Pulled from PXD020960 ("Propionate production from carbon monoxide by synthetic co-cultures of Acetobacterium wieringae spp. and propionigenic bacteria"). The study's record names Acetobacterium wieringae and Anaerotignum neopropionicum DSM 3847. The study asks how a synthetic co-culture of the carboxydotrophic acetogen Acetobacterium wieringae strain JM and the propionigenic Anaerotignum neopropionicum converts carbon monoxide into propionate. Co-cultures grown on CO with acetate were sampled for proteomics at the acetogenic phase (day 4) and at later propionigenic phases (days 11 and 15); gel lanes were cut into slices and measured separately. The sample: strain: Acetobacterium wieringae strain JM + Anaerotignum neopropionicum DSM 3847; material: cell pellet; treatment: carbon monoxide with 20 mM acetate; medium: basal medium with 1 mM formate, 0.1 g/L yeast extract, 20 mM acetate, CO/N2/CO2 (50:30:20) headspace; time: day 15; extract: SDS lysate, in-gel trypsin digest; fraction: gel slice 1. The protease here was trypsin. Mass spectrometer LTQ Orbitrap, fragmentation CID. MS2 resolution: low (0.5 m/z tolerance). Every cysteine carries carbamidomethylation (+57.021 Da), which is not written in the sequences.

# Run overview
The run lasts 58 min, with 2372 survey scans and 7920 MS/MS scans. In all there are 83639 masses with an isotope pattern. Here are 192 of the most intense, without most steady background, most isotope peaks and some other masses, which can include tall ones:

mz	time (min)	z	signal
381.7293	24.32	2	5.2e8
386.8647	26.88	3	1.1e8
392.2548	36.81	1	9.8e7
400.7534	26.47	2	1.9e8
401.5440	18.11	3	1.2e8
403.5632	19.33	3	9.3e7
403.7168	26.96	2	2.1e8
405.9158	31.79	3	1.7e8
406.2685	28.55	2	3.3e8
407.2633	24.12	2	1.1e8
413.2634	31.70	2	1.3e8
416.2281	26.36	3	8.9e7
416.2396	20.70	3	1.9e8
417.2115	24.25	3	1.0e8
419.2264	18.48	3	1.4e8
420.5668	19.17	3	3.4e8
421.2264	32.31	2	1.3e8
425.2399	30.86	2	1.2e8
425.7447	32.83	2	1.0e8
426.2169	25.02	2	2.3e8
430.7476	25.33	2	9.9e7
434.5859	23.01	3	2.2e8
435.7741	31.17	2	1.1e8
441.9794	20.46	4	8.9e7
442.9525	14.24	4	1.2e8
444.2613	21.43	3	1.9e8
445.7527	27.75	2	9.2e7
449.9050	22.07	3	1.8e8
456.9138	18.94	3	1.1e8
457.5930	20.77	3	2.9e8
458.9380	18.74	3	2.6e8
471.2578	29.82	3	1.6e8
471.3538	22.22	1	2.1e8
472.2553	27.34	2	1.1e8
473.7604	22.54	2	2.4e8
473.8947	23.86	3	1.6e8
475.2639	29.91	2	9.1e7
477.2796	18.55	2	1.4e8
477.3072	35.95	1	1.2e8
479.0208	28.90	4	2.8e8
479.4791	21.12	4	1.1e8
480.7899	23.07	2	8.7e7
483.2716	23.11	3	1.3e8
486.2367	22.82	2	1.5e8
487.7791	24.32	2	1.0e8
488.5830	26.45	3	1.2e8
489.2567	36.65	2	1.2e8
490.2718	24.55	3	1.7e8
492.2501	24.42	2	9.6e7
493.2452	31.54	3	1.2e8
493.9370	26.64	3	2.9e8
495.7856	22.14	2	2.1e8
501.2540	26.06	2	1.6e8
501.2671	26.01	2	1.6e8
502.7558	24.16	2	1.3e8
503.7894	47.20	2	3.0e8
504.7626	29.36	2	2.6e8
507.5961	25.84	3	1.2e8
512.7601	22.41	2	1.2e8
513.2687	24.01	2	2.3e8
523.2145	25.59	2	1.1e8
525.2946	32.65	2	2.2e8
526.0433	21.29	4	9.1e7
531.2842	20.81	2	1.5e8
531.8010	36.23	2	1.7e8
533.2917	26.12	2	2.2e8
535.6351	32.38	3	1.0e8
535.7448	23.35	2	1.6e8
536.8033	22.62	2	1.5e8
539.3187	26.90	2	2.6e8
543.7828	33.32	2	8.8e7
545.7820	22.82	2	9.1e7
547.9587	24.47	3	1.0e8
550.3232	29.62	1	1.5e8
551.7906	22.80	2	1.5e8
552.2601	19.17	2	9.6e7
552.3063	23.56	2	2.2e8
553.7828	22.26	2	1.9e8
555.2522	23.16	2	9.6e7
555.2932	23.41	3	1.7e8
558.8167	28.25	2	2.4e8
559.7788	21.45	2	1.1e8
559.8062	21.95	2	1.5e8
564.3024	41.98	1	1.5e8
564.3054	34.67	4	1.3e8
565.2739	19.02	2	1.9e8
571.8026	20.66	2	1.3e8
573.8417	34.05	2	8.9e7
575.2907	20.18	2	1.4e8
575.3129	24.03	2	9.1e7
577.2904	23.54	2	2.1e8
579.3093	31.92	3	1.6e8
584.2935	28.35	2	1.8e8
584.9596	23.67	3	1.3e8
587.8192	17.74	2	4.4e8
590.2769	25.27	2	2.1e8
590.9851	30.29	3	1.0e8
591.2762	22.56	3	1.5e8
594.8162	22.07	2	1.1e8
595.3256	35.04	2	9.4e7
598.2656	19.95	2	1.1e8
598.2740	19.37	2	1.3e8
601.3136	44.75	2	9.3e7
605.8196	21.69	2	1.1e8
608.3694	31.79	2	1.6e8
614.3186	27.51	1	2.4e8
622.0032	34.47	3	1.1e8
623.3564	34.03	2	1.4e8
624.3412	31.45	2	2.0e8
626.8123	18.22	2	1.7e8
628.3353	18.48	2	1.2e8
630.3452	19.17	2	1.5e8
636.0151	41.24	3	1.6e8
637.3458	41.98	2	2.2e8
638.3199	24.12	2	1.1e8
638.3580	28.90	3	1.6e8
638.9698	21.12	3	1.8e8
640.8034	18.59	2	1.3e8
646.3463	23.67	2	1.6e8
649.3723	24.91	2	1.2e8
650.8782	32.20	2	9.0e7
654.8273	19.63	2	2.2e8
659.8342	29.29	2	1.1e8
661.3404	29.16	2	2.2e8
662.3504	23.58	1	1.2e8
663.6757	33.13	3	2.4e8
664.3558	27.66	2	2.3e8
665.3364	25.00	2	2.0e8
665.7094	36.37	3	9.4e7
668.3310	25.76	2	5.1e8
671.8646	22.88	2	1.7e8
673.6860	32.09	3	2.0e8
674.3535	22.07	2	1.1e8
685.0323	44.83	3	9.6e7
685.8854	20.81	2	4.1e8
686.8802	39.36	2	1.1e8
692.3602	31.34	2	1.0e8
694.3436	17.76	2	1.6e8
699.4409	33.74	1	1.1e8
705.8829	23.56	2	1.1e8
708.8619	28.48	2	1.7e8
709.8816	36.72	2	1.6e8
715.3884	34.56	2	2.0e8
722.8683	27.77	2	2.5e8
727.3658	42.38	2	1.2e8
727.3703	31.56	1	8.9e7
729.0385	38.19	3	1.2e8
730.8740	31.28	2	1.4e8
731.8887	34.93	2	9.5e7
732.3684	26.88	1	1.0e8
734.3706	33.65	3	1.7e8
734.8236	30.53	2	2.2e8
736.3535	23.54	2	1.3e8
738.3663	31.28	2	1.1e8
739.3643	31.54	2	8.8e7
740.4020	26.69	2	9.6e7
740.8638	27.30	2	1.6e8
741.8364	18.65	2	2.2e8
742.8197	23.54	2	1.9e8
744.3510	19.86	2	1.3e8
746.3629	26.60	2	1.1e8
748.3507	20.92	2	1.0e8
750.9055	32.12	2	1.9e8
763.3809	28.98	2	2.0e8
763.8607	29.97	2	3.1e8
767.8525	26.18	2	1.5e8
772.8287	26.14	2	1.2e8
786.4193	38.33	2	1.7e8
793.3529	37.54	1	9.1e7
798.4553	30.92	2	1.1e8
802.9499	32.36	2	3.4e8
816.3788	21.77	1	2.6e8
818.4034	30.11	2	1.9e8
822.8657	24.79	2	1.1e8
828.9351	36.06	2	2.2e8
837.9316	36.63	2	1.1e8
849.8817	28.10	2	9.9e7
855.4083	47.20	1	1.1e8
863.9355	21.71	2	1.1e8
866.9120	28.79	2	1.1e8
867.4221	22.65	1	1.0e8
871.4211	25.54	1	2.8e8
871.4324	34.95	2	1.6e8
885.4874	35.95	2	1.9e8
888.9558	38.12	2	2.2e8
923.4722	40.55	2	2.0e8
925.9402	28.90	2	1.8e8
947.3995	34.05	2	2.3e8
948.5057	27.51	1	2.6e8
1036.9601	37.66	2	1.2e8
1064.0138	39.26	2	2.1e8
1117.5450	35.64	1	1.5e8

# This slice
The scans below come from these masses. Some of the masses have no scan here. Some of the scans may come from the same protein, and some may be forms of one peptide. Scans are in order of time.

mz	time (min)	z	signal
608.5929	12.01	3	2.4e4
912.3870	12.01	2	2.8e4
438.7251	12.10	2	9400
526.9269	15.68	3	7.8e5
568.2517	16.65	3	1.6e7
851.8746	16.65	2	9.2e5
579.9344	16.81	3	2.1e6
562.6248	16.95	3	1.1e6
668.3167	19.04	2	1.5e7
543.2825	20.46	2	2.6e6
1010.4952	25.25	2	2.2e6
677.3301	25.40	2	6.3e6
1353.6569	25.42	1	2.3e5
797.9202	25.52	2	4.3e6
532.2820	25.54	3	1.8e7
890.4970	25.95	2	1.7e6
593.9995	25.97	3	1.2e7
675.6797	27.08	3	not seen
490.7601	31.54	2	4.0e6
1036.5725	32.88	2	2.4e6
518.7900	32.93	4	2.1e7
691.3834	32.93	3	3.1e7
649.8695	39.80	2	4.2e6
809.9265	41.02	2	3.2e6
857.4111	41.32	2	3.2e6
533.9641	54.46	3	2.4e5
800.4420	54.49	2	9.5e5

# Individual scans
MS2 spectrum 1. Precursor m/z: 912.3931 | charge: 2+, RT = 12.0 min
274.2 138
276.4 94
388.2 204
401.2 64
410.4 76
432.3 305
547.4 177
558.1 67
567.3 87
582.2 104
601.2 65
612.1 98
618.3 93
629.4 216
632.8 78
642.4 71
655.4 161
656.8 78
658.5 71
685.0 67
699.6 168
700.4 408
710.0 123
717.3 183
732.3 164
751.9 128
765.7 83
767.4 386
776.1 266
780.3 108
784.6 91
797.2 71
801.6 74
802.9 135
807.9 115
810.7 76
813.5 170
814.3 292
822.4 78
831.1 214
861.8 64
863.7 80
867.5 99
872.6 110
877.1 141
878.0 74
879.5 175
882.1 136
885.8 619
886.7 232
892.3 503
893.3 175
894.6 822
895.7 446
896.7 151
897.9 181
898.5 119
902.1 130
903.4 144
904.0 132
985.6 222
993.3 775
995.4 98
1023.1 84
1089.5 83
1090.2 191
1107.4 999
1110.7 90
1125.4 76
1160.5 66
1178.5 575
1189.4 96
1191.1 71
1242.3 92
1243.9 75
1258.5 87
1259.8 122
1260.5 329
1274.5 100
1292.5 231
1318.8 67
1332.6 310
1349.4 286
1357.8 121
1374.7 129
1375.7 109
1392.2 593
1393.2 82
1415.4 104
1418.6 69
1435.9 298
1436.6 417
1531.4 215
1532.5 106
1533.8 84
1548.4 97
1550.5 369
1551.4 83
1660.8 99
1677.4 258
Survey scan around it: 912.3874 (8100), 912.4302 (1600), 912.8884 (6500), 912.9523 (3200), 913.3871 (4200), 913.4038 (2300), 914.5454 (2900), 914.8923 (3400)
Ion assignments: b2 274.2; b3 388.2; y4 432.3; y5 547.4; y6-NH3 601.2; y6 618.3; b7-NH3 700.4; b7 717.3; y7 732.3; y15 2+ 776.1; b8-NH3 814.3; y8 892.3; y8 M+1 893.3; precursor-H2O 2+ 903.4; y9 993.3; y10-H2O 1089.5; y10 1107.4; y11-H2O 1160.5; y11 1178.5; b11-NH3 1189.4; b12-NH3 1260.5; y12-H2O 1274.5; y12 1292.5; y13-NH3 1332.6; y13 1349.4; y14-H2O 1418.6; y14 1436.6; b15 1548.4; y15 1550.5; y15 M+1 1551.4
Call: ICNSGNANTCNADGVEK
Confidence: fairly high, 90%
Close rivals: none close

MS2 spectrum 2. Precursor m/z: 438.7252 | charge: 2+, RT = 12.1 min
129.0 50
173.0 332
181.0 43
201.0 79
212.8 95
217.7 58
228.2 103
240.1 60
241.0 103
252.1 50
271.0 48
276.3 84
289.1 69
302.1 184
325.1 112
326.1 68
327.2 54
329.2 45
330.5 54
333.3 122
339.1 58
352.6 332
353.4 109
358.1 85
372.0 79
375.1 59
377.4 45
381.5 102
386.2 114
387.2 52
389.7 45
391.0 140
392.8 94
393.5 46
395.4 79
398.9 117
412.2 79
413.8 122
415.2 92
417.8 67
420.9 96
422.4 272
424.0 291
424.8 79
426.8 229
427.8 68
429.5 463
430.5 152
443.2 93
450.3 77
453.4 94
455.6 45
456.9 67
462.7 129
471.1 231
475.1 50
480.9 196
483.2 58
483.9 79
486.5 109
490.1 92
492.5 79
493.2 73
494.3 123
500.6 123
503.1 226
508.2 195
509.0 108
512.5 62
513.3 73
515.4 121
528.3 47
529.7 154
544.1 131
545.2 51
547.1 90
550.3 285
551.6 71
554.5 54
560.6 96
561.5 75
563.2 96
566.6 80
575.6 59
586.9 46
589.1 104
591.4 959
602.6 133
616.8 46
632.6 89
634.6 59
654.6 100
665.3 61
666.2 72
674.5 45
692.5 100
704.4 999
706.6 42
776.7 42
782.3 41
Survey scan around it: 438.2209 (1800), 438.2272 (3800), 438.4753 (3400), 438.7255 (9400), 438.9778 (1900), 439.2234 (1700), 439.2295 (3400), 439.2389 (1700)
Ion assignments: b2 173.0; y3 333.3; y6 2+ 352.6; b4 415.2; precursor-H2O 2+ 429.5; b5 544.1; b5 M+1 545.2; y5 591.4; y6 704.4
Call: TAIEEASR
Confidence: very low, 35%
Close rivals: none close

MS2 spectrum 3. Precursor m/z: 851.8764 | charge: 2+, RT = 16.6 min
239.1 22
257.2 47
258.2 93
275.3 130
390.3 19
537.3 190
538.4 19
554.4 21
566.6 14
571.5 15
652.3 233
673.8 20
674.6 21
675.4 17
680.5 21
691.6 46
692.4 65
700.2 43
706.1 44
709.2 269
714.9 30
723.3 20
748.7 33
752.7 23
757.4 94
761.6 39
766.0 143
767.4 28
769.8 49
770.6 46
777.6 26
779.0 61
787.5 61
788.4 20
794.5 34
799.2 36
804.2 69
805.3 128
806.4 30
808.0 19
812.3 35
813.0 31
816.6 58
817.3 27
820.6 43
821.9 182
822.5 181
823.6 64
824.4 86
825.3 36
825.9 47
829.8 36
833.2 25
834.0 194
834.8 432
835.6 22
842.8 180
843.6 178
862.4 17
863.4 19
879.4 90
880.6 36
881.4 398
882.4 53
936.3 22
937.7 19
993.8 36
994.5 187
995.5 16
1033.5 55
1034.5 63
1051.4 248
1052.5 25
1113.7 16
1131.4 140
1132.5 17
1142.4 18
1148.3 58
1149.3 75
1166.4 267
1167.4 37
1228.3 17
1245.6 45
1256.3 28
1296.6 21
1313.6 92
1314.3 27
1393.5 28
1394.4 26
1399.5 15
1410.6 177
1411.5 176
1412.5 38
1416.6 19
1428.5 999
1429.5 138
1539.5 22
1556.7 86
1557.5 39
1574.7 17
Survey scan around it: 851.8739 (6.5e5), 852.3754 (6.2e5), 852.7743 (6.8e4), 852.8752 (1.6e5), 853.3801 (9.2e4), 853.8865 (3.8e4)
Ion assignments: y2-H2O 257.2; y2-NH3 258.2; y2 275.3; y3 390.3; y4 537.3; y4 M+1 538.4; b6-H2O 554.4; y5 652.3; y12 2+ 680.5; b7-NH3 692.4; b7 709.2; y14 2+ 766.0; y6 767.4; b8-H2O 804.2; b8-NH3 805.3; y15 2+ 816.6; b8 822.5; b8 M+1 823.6; y7 824.4; y7 M+1 825.3; precursor-H2O 2+ 842.8; b9 879.4; y8 881.4; y8 M+1 882.4; b10 936.3; y9 994.5; y9 M+1 995.5; b11-H2O 1033.5; b11-NH3 1034.5; b11 1051.4; b11 M+1 1052.5; y10 1131.4; y10 M+1 1132.5; b12-H2O 1148.3; b12-NH3 1149.3; b12 1166.4; b12 M+1 1167.4; y11 1245.6; b13-NH3 1296.6; b13 1313.6; b14-H2O 1410.6; b14-H2O M+1 1411.5; b14 1428.5; b14 M+1 1429.5; b15-NH3 1539.5; b15 1556.7; b15 M+1 1557.5
Call: ATNGNNHLGGDDFDQK
Confidence: high, 99%
Close rivals: none close

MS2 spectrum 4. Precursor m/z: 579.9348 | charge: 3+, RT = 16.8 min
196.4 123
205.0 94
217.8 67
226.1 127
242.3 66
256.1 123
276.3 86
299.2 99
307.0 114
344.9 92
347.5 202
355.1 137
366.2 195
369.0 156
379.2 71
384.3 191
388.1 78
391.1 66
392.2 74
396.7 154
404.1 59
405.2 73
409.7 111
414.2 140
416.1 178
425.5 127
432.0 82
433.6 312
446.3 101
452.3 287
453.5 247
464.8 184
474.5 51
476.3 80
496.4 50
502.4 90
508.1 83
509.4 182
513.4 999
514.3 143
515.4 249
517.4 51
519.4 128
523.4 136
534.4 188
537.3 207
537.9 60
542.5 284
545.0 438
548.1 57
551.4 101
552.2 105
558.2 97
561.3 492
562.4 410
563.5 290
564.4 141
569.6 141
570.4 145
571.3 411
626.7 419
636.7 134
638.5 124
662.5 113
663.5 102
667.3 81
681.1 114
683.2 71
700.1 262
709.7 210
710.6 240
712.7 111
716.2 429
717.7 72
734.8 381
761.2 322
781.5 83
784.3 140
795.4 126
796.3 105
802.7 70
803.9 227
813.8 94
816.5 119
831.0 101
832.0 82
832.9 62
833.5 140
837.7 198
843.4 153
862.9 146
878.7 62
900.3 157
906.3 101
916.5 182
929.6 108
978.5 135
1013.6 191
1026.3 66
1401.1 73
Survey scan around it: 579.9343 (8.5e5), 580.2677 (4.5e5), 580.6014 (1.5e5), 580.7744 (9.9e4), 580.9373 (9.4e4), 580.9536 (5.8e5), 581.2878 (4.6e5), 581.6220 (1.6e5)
Ion assignments: nothing assigned
Call: no reliable match

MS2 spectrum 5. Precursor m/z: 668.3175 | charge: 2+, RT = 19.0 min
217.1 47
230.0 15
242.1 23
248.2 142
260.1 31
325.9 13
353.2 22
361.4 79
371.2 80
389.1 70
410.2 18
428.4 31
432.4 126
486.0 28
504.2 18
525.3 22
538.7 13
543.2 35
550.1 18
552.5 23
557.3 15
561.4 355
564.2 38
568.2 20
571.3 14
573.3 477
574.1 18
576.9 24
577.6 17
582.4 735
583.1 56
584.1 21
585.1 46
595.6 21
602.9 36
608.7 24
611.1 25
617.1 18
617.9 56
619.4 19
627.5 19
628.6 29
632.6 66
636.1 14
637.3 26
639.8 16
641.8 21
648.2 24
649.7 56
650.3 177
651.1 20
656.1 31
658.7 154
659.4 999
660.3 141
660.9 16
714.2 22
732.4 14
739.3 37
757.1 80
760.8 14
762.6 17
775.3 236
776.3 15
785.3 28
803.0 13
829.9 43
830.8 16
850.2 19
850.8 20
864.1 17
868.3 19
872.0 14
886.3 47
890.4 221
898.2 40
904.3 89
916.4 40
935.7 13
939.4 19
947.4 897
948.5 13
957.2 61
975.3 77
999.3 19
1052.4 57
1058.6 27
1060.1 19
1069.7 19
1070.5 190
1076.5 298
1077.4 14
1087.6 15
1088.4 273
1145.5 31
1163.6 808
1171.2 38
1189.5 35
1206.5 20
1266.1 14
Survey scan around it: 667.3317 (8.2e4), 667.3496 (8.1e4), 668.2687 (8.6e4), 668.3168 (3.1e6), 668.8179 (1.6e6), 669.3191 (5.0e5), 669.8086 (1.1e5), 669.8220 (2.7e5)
Ion assignments: b3-H2O 242.1; y2 248.2; b3 260.1; y3 361.4; b4-H2O 371.2; b4 389.1; y4 432.4; y5 561.4; y11-H2O 2+ 573.3; y11 2+ 582.4; y12 2+ 617.9; a7 648.2; precursor-H2O 2+ 659.4; y7 or b8 775.3; b9-H2O 886.3; y8 890.4; b9 904.3; y9 947.4; y9 M+1 948.5; b10 975.3; y10-H2O 1058.6; b11-H2O 1070.5; y10 1076.5; y10 M+1 1077.4; b11 1088.4; y11-H2O 1145.5; y11 1163.6; b12 1189.5
Call: TASEGDDVEAITK
Confidence: high, 99%
Close rivals: none close

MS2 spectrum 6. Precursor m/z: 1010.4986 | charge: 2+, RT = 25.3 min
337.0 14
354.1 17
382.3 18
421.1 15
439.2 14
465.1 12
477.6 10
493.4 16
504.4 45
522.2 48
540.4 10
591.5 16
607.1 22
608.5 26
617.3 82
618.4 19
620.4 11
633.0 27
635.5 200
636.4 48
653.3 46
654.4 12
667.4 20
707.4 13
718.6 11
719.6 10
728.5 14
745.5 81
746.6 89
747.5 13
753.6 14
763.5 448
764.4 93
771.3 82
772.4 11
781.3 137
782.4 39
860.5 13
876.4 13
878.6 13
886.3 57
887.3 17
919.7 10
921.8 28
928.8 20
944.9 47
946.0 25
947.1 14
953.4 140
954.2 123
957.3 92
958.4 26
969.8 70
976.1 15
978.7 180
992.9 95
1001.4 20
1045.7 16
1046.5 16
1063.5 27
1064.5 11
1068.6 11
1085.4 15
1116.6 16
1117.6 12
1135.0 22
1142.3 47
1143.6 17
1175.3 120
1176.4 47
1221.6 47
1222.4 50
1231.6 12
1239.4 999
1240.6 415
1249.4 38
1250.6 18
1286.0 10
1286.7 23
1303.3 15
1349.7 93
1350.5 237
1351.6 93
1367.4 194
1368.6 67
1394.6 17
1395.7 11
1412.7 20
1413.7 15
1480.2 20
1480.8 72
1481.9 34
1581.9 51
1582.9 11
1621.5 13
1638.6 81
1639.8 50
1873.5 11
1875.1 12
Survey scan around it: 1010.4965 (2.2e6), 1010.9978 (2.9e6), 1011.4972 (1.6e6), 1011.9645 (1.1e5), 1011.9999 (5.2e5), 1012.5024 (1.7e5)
Ion assignments: b7-H2O 522.2; b8 653.3; b8 M+1 654.4; y6 771.3; y6 M+1 772.4; b9 781.3; b9 M+1 782.4; y7 886.3; y7 M+1 887.3; y18 2+ 953.4; y8 957.3; y8 M+1 958.4; b12 1063.5; b12 M+1 1064.5; y9 1085.4; y10 1142.3; y11-NH3 1222.4; y11 1239.4; b14 1249.4; b14 M+1 1250.6; y12-NH3 1350.5; y12-NH3 M+1 1351.6; y12 1367.4; b15 1412.7; b15 M+1 1413.7; y15 1638.6; y15 M+1 1639.8
Call: GGPGLGTIQPGQADYNM[+15.9949]TVK
Confidence: high, 99%
Close rivals: none close

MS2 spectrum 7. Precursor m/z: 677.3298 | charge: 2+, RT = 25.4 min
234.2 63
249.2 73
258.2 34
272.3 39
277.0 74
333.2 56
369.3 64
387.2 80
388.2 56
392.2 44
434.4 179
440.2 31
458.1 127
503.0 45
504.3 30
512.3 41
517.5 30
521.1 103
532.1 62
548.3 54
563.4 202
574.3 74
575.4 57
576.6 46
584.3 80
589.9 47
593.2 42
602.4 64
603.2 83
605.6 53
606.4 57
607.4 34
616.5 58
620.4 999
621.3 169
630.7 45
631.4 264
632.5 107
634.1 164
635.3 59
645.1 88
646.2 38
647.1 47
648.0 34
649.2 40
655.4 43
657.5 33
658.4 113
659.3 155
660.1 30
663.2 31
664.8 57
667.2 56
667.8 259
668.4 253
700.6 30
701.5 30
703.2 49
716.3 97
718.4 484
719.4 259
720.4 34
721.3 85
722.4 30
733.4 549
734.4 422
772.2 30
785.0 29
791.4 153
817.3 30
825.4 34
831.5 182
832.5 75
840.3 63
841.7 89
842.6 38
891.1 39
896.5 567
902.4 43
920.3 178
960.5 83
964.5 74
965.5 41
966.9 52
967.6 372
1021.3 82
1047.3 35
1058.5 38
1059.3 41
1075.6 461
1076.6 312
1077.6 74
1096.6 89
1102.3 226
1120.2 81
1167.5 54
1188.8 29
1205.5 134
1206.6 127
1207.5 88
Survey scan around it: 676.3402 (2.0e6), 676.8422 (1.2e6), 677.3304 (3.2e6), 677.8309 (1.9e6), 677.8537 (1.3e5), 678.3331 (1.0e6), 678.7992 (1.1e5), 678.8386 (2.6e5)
Ion assignments: y2 234.2; b3 258.2; y3 333.2; b4-H2O 369.3; b4 387.2; y4 434.4; b5-H2O 440.2; b5 458.1; y5 563.4; y11 2+ 584.3; y6-H2O 602.4; b6-H2O 603.2; y6 620.4; precursor-H2O 2+ 668.4; b7-H2O 716.3; y7 733.4; b8 791.4; y8 896.5; b9-H2O 902.4; b9 920.3; y9 967.6; y10 1096.6
Call: ADAEAYLGETVSK
Confidence: high, 99%
Close rivals: none close

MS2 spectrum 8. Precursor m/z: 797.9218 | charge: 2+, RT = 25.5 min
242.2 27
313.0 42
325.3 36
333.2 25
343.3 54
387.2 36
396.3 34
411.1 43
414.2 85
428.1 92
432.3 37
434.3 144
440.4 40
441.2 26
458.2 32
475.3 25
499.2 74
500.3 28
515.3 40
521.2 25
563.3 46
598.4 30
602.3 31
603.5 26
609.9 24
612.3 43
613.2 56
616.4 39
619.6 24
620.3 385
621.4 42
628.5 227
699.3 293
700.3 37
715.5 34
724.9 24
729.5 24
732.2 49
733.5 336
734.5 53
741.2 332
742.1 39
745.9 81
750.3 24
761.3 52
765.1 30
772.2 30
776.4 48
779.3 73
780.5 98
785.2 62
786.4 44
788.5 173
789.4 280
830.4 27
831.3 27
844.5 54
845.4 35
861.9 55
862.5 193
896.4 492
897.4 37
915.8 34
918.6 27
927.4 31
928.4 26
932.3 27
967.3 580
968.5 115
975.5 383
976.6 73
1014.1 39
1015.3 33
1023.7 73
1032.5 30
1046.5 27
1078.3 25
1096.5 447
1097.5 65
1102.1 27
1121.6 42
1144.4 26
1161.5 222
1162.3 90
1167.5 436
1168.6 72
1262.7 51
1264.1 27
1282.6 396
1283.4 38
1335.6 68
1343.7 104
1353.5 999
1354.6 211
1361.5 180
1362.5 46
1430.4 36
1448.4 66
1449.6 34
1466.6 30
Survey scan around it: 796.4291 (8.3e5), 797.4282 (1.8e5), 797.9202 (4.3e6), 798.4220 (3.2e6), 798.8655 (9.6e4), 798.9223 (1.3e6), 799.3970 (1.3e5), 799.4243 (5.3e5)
Against scan 7, the neutral mass is about 241.18 Da heavier. Shared peaks include scan 7's y3, y4, y5, y6, y7, y8, y9 and y10. Shifted by that mass: that scan's b3 to 499.2 (b5 here), b4 to 628.5 (b6 here), b5 to 699.3 (b7 here), b8 to 1032.5 (b10 here), b9 to 1161.5 (b11 here).
Ion assignments: b2 242.2; b3 313.0; y3 333.2; b4-NH3 411.1; b4 428.1; y4 434.3; b5 499.2; b5 M+1 500.3; y5 563.3; y6-H2O 602.3; y6 620.3; y6 M+1 621.4; b6 628.5; b7 699.3; b7 M+1 700.3; y7 733.5; y7 M+1 734.5; y14 2+ 741.2; b8-H2O 844.5; b8 862.5; y8 896.4; y8 M+1 897.4; y9 967.3; y9 M+1 968.5; b9 975.5; b9 M+1 976.6; b10 1032.5; y10 1096.5; y10 M+1 1097.5; b11 1161.5; y11 1167.5; y11 M+1 1168.6; b12 1262.7; y12 1282.6; y12 M+1 1283.4; y13-H2O 1335.6; b13-H2O 1343.7; y13 1353.5; y13 M+1 1354.6; b13 1361.5; b13 M+1 1362.5
Call: LKADAEAYLGETVSK
Confidence: high, 99%
Close rivals: none close

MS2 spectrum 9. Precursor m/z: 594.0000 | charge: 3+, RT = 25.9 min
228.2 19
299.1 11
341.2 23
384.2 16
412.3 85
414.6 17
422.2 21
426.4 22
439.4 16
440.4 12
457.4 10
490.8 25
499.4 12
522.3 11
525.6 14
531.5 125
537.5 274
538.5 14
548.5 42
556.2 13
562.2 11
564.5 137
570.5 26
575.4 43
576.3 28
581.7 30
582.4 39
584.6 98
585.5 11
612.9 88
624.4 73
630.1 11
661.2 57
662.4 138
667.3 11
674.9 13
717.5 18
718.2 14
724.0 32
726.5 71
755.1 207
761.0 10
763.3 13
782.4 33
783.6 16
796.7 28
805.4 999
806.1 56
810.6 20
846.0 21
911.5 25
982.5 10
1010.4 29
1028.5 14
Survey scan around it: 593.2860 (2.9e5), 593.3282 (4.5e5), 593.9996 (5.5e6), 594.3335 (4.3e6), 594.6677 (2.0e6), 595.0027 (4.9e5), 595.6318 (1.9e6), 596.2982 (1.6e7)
Ion assignments: y8 2+ 426.4; y9 2+ 490.8; y15-H2O 3+ 531.5; y15 3+ 537.5; y10 2+ 548.5; y16-H2O 3+ 564.5; y11 2+ 612.9; y6 624.4; y12 2+ 662.4; y13 2+ 726.5; y14 2+ 755.1; b8-H2O 782.4; b8-H2O M+1 783.6; y15 2+ 805.4; y16-H2O 2+ 846.0; b9-H2O 911.5; b10-H2O 1010.4
Call: AVTGQVEDEVKPIPLGK
Confidence: high, 99%
Close rivals: none close

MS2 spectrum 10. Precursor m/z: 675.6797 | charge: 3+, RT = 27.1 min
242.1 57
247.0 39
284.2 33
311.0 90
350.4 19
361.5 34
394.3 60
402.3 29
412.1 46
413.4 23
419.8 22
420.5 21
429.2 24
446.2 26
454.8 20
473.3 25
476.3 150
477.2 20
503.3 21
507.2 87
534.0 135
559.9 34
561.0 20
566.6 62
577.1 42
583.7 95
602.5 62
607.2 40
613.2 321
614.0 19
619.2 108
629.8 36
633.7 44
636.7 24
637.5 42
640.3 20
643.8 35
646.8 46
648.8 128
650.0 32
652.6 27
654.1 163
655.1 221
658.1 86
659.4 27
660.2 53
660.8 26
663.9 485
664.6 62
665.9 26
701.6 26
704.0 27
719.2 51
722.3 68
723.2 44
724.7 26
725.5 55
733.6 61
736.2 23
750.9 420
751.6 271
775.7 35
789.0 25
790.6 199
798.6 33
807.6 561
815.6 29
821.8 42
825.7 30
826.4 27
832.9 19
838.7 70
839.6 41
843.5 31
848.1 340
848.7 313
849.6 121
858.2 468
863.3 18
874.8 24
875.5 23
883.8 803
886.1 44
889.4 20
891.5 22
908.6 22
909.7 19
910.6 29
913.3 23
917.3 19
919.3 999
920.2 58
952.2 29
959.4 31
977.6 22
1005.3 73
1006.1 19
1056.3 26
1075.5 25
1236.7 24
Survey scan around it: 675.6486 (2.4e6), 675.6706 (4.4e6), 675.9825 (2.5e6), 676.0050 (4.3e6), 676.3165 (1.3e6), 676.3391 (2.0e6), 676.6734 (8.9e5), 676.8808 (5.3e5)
Ion assignments: b3-H2O 242.1; b5 446.2; y8 2+ 476.3; y9 2+ 534.0; y17 3+ 613.2; y11 2+ 619.2; b13-H2O 2+ 654.1; y14 2+ 790.6; y15 2+ 848.1; y16 2+ 883.8; y17 2+ 919.3; b10 959.4; y11 1236.7
Call: STAADNQTAVDIHVLQGER
Confidence: fairly high, 90%
Close rivals: none close

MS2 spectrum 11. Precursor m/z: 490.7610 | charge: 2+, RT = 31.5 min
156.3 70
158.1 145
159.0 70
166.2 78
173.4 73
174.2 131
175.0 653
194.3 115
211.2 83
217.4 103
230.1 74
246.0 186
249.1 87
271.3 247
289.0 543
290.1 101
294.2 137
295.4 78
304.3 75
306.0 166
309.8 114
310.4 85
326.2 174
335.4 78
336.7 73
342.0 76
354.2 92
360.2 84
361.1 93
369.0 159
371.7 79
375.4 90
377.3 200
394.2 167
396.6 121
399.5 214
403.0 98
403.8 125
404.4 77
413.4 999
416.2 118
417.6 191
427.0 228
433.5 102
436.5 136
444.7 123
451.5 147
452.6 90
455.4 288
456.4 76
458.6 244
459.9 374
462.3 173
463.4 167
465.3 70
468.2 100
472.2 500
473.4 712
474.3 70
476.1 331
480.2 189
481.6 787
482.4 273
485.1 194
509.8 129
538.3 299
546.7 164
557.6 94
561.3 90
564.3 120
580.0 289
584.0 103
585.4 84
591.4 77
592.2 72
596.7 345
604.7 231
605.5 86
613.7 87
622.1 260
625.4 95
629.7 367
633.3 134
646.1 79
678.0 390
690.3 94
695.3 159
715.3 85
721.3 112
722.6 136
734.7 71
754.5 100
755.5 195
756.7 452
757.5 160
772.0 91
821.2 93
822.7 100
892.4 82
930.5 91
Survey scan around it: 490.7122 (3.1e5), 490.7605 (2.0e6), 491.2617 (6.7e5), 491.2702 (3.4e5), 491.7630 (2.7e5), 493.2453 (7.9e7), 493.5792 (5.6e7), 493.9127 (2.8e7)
Ion assignments: nothing assigned
Call: no confident match

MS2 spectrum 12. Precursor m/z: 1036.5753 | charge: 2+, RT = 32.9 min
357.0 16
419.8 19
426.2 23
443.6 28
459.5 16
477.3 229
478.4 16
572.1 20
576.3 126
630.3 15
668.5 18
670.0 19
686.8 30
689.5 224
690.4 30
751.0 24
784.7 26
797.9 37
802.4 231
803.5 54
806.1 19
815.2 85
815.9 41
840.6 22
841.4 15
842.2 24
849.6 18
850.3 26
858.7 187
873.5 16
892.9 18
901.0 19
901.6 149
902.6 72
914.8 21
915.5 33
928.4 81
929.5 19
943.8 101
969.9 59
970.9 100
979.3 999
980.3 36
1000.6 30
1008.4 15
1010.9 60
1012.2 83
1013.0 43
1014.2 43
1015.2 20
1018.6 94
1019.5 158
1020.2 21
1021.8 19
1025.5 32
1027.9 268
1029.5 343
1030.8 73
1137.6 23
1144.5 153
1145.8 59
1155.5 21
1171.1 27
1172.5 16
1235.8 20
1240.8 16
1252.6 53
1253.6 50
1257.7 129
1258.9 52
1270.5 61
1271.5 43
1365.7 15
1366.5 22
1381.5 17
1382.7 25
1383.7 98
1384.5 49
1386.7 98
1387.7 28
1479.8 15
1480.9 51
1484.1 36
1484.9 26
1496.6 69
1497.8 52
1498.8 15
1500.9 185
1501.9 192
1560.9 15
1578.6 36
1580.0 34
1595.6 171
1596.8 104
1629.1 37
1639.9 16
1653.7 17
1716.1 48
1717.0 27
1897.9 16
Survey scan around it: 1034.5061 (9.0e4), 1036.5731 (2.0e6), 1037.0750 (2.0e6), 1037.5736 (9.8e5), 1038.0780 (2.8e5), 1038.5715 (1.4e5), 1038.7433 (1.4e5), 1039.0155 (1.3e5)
Ion assignments: b5-H2O 426.2; y5 477.3; y5 M+1 478.4; b6 572.1; y6 576.3; y7 689.5; y7 M+1 690.4; y14 2+ 751.0; y8 802.4; y8 M+1 803.5; b8 or y15 2+ 815.2; y16 2+ 858.7; y9 901.6; y9 M+1 902.6; b9 928.4; b9 M+1 929.5; y18 2+ 943.8; y19 2+ 979.3; b10-H2O 1025.5; y10 1029.5; y11 1144.5; b12-H2O 1252.6; y12 1257.7; y12 M+1 1258.9; b12 1270.5; b12 M+1 1271.5; b13 1383.7; y13 1386.7; y13 M+1 1387.7; b14 1496.6; y14 1500.9; y14 M+1 1501.9; b15 1595.6; b15 M+1 1596.8; b19 1897.9
Call: DAGLSKNELDKVILVGGSTR
Confidence: high, 99%
Close rivals: none close

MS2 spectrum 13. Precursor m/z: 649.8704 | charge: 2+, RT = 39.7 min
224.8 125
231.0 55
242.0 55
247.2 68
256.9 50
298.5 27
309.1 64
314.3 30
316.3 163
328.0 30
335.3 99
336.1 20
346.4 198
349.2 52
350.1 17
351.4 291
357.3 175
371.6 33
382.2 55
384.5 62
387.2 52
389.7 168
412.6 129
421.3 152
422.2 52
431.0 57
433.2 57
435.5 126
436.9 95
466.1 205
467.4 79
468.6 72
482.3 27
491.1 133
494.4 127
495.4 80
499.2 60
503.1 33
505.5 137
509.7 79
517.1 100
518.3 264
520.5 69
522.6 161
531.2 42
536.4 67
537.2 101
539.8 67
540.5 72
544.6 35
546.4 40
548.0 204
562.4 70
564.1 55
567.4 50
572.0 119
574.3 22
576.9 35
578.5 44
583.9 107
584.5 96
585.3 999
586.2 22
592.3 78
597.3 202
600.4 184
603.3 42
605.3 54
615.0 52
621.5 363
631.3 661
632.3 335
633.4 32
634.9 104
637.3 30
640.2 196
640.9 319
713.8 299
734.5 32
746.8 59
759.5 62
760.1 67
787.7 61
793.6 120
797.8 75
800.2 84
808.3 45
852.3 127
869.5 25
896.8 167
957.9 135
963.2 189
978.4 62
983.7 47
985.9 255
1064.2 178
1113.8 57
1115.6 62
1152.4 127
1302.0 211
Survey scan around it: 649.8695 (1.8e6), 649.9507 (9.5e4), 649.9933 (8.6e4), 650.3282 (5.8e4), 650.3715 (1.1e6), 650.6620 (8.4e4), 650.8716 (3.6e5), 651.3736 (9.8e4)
Ion assignments: nothing assigned
Call: no reliable match

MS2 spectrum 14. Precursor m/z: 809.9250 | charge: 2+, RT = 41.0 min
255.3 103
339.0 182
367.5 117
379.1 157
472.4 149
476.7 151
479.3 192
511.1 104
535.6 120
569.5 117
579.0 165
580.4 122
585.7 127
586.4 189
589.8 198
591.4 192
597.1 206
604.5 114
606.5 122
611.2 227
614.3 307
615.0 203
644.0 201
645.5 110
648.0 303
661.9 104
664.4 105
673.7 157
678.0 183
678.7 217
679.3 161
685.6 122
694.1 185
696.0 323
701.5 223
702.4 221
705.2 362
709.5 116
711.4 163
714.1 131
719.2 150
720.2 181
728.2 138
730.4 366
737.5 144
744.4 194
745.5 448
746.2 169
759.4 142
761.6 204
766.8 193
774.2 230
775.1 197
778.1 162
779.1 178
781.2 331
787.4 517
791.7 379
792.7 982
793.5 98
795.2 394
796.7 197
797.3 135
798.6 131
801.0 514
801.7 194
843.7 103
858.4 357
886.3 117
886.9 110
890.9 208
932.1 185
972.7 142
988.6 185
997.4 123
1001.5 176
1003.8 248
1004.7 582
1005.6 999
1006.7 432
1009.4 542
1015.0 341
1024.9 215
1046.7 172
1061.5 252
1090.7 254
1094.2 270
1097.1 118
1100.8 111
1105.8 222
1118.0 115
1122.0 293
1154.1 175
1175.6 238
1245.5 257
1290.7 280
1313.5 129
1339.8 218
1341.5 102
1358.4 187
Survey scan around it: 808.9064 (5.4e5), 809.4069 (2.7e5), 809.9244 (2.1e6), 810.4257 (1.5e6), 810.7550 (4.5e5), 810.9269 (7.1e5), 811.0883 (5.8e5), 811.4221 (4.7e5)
Ion assignments: b6 614.3; y8 730.4; b7-NH3 744.4; y16 2+ 759.4; y9 787.4; precursor-H2O 2+ 801.0; y10 858.4; y11-NH3 988.6; y11 1005.6; y11 M+1 1006.7; b11 1061.5; y13 1175.6; y14 1290.7
Call: TNIDGIFAGGDIALGGK
Confidence: high, 99%
Close rivals: none close

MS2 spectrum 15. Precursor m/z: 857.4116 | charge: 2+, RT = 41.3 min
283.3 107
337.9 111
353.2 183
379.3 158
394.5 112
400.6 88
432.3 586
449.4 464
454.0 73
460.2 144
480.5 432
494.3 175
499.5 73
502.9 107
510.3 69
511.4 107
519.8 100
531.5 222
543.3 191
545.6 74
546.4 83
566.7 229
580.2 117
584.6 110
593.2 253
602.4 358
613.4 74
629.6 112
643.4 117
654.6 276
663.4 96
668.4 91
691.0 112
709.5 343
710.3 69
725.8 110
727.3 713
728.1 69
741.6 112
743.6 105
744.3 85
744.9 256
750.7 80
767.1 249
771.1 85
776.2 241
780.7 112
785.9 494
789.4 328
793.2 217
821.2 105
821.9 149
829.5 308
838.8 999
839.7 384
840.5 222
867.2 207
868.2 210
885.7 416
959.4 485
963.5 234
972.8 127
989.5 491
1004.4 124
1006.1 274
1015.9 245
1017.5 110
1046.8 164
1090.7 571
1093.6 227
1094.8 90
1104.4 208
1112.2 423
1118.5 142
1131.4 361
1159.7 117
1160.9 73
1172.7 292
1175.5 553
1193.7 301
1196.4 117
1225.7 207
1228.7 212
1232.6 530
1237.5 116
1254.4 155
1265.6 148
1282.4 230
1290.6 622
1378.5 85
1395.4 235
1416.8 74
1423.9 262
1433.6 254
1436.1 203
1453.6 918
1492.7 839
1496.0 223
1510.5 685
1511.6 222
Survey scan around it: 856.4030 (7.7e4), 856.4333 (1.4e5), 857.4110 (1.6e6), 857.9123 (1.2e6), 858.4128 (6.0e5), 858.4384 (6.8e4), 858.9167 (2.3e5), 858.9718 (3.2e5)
Ion assignments: y4 432.3; a4 511.4; y5 545.6; y6 602.4; y13 2+ 727.3; y8 829.5; b7-H2O 867.2; y9 989.5; y10 1104.4; y11 1175.5; b11-NH3 1265.6; b11 1282.4; y12 1290.6; y13 1453.6; b13-H2O 1492.7; b13 1510.5; b13 M+1 1511.6
Call: LFYDADCNLGLLDGK
Confidence: high, 99%
Close rivals: none close

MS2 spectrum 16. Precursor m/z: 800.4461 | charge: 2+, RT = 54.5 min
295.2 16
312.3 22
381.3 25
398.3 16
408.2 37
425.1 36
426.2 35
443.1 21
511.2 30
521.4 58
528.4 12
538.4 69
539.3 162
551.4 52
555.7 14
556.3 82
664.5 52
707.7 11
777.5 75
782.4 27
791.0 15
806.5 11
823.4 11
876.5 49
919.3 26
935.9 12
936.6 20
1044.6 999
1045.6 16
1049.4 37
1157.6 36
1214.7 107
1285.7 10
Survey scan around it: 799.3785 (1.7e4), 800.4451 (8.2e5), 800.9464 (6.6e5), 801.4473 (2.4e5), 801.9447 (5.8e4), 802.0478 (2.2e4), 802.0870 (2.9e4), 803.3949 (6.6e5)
Ion assignments: b5-H2O 425.1; b5 443.1; b6-H2O 538.4; b6-NH3 539.3; y4 551.4; b6 556.3; y5 664.5; y6 777.5; b9-NH3 806.5; b9 823.4; y7 876.5; b10 936.6; y9 1044.6; y9 M+1 1045.6; y10 1157.6; y11 1214.7
Call: ISNAGLPAVIINMMR
Confidence: fairly high, 90%
Close rivals: none close

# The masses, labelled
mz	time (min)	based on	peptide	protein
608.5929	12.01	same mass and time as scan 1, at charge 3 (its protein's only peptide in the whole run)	ICNSGNANTCNADGVEK	argJ (rests on one peptide)
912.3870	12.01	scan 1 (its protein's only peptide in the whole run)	ICNSGNANTCNADGVEK	argJ (rests on one peptide)
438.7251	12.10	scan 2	TAIEEASR (only a guess)	preT, if the peptide is right
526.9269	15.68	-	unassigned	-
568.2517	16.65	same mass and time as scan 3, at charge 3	ATNGNNHLGGDDFDQK	dnaK
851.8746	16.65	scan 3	ATNGNNHLGGDDFDQK	dnaK
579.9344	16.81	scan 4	unassigned	-
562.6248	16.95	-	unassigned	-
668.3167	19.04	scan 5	TASEGDDVEAITK	dnaK
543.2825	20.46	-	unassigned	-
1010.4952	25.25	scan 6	GGPGLGTIQPGQADYNM[+15.9949]TVK	NADH-dependent phenylglyoxylate dehydrogenase subunit alpha (A0A136WE16)
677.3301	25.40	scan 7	ADAEAYLGETVSK	dnaK
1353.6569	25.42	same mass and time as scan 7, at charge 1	ADAEAYLGETVSK	dnaK
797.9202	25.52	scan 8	LKADAEAYLGETVSK	dnaK
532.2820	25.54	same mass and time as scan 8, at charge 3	LKADAEAYLGETVSK	dnaK
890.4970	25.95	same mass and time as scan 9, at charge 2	AVTGQVEDEVKPIPLGK	Alpha-ketoacid dehydrogenase subunit beta (A0A5D0WNH7)
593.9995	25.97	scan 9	AVTGQVEDEVKPIPLGK	Alpha-ketoacid dehydrogenase subunit beta (A0A5D0WNH7)
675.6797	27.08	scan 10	STAADNQTAVDIHVLQGER	dnaK
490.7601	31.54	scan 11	unassigned	-
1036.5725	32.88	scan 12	DAGLSKNELDKVILVGGSTR	dnaK
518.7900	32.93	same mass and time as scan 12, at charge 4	DAGLSKNELDKVILVGGSTR	dnaK
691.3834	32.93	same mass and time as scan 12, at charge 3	DAGLSKNELDKVILVGGSTR	dnaK
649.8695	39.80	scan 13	unassigned	-
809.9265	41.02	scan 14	TNIDGIFAGGDIALGGK	preT
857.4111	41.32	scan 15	LFYDADCNLGLLDGK	ilvC
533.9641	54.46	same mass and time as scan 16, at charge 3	ISNAGLPAVIINMMR	NADH-dependent phenylglyoxylate dehydrogenase subunit alpha (A0A136WE16)
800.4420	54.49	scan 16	ISNAGLPAVIINMMR	NADH-dependent phenylglyoxylate dehydrogenase subunit alpha (A0A136WE16)

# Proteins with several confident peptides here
- Scans 3, 5, 7, 8, 10 and 12: 6 peptides of Chaperone protein DnaK (dnaK, A0A5D0WN69, Acetobacterium wieringae). These scans cover residues 101-115, 193-208, 299-318, 400-418 and 547-559 of its 608 residues.
- Scans 6 and 16: 2 peptides of NADH-dependent phenylglyoxylate dehydrogenase subunit alpha (padG_2, A0A136WE16, Anaerotignum neopropionicum). These scans cover residues 92-126 of its 352 residues.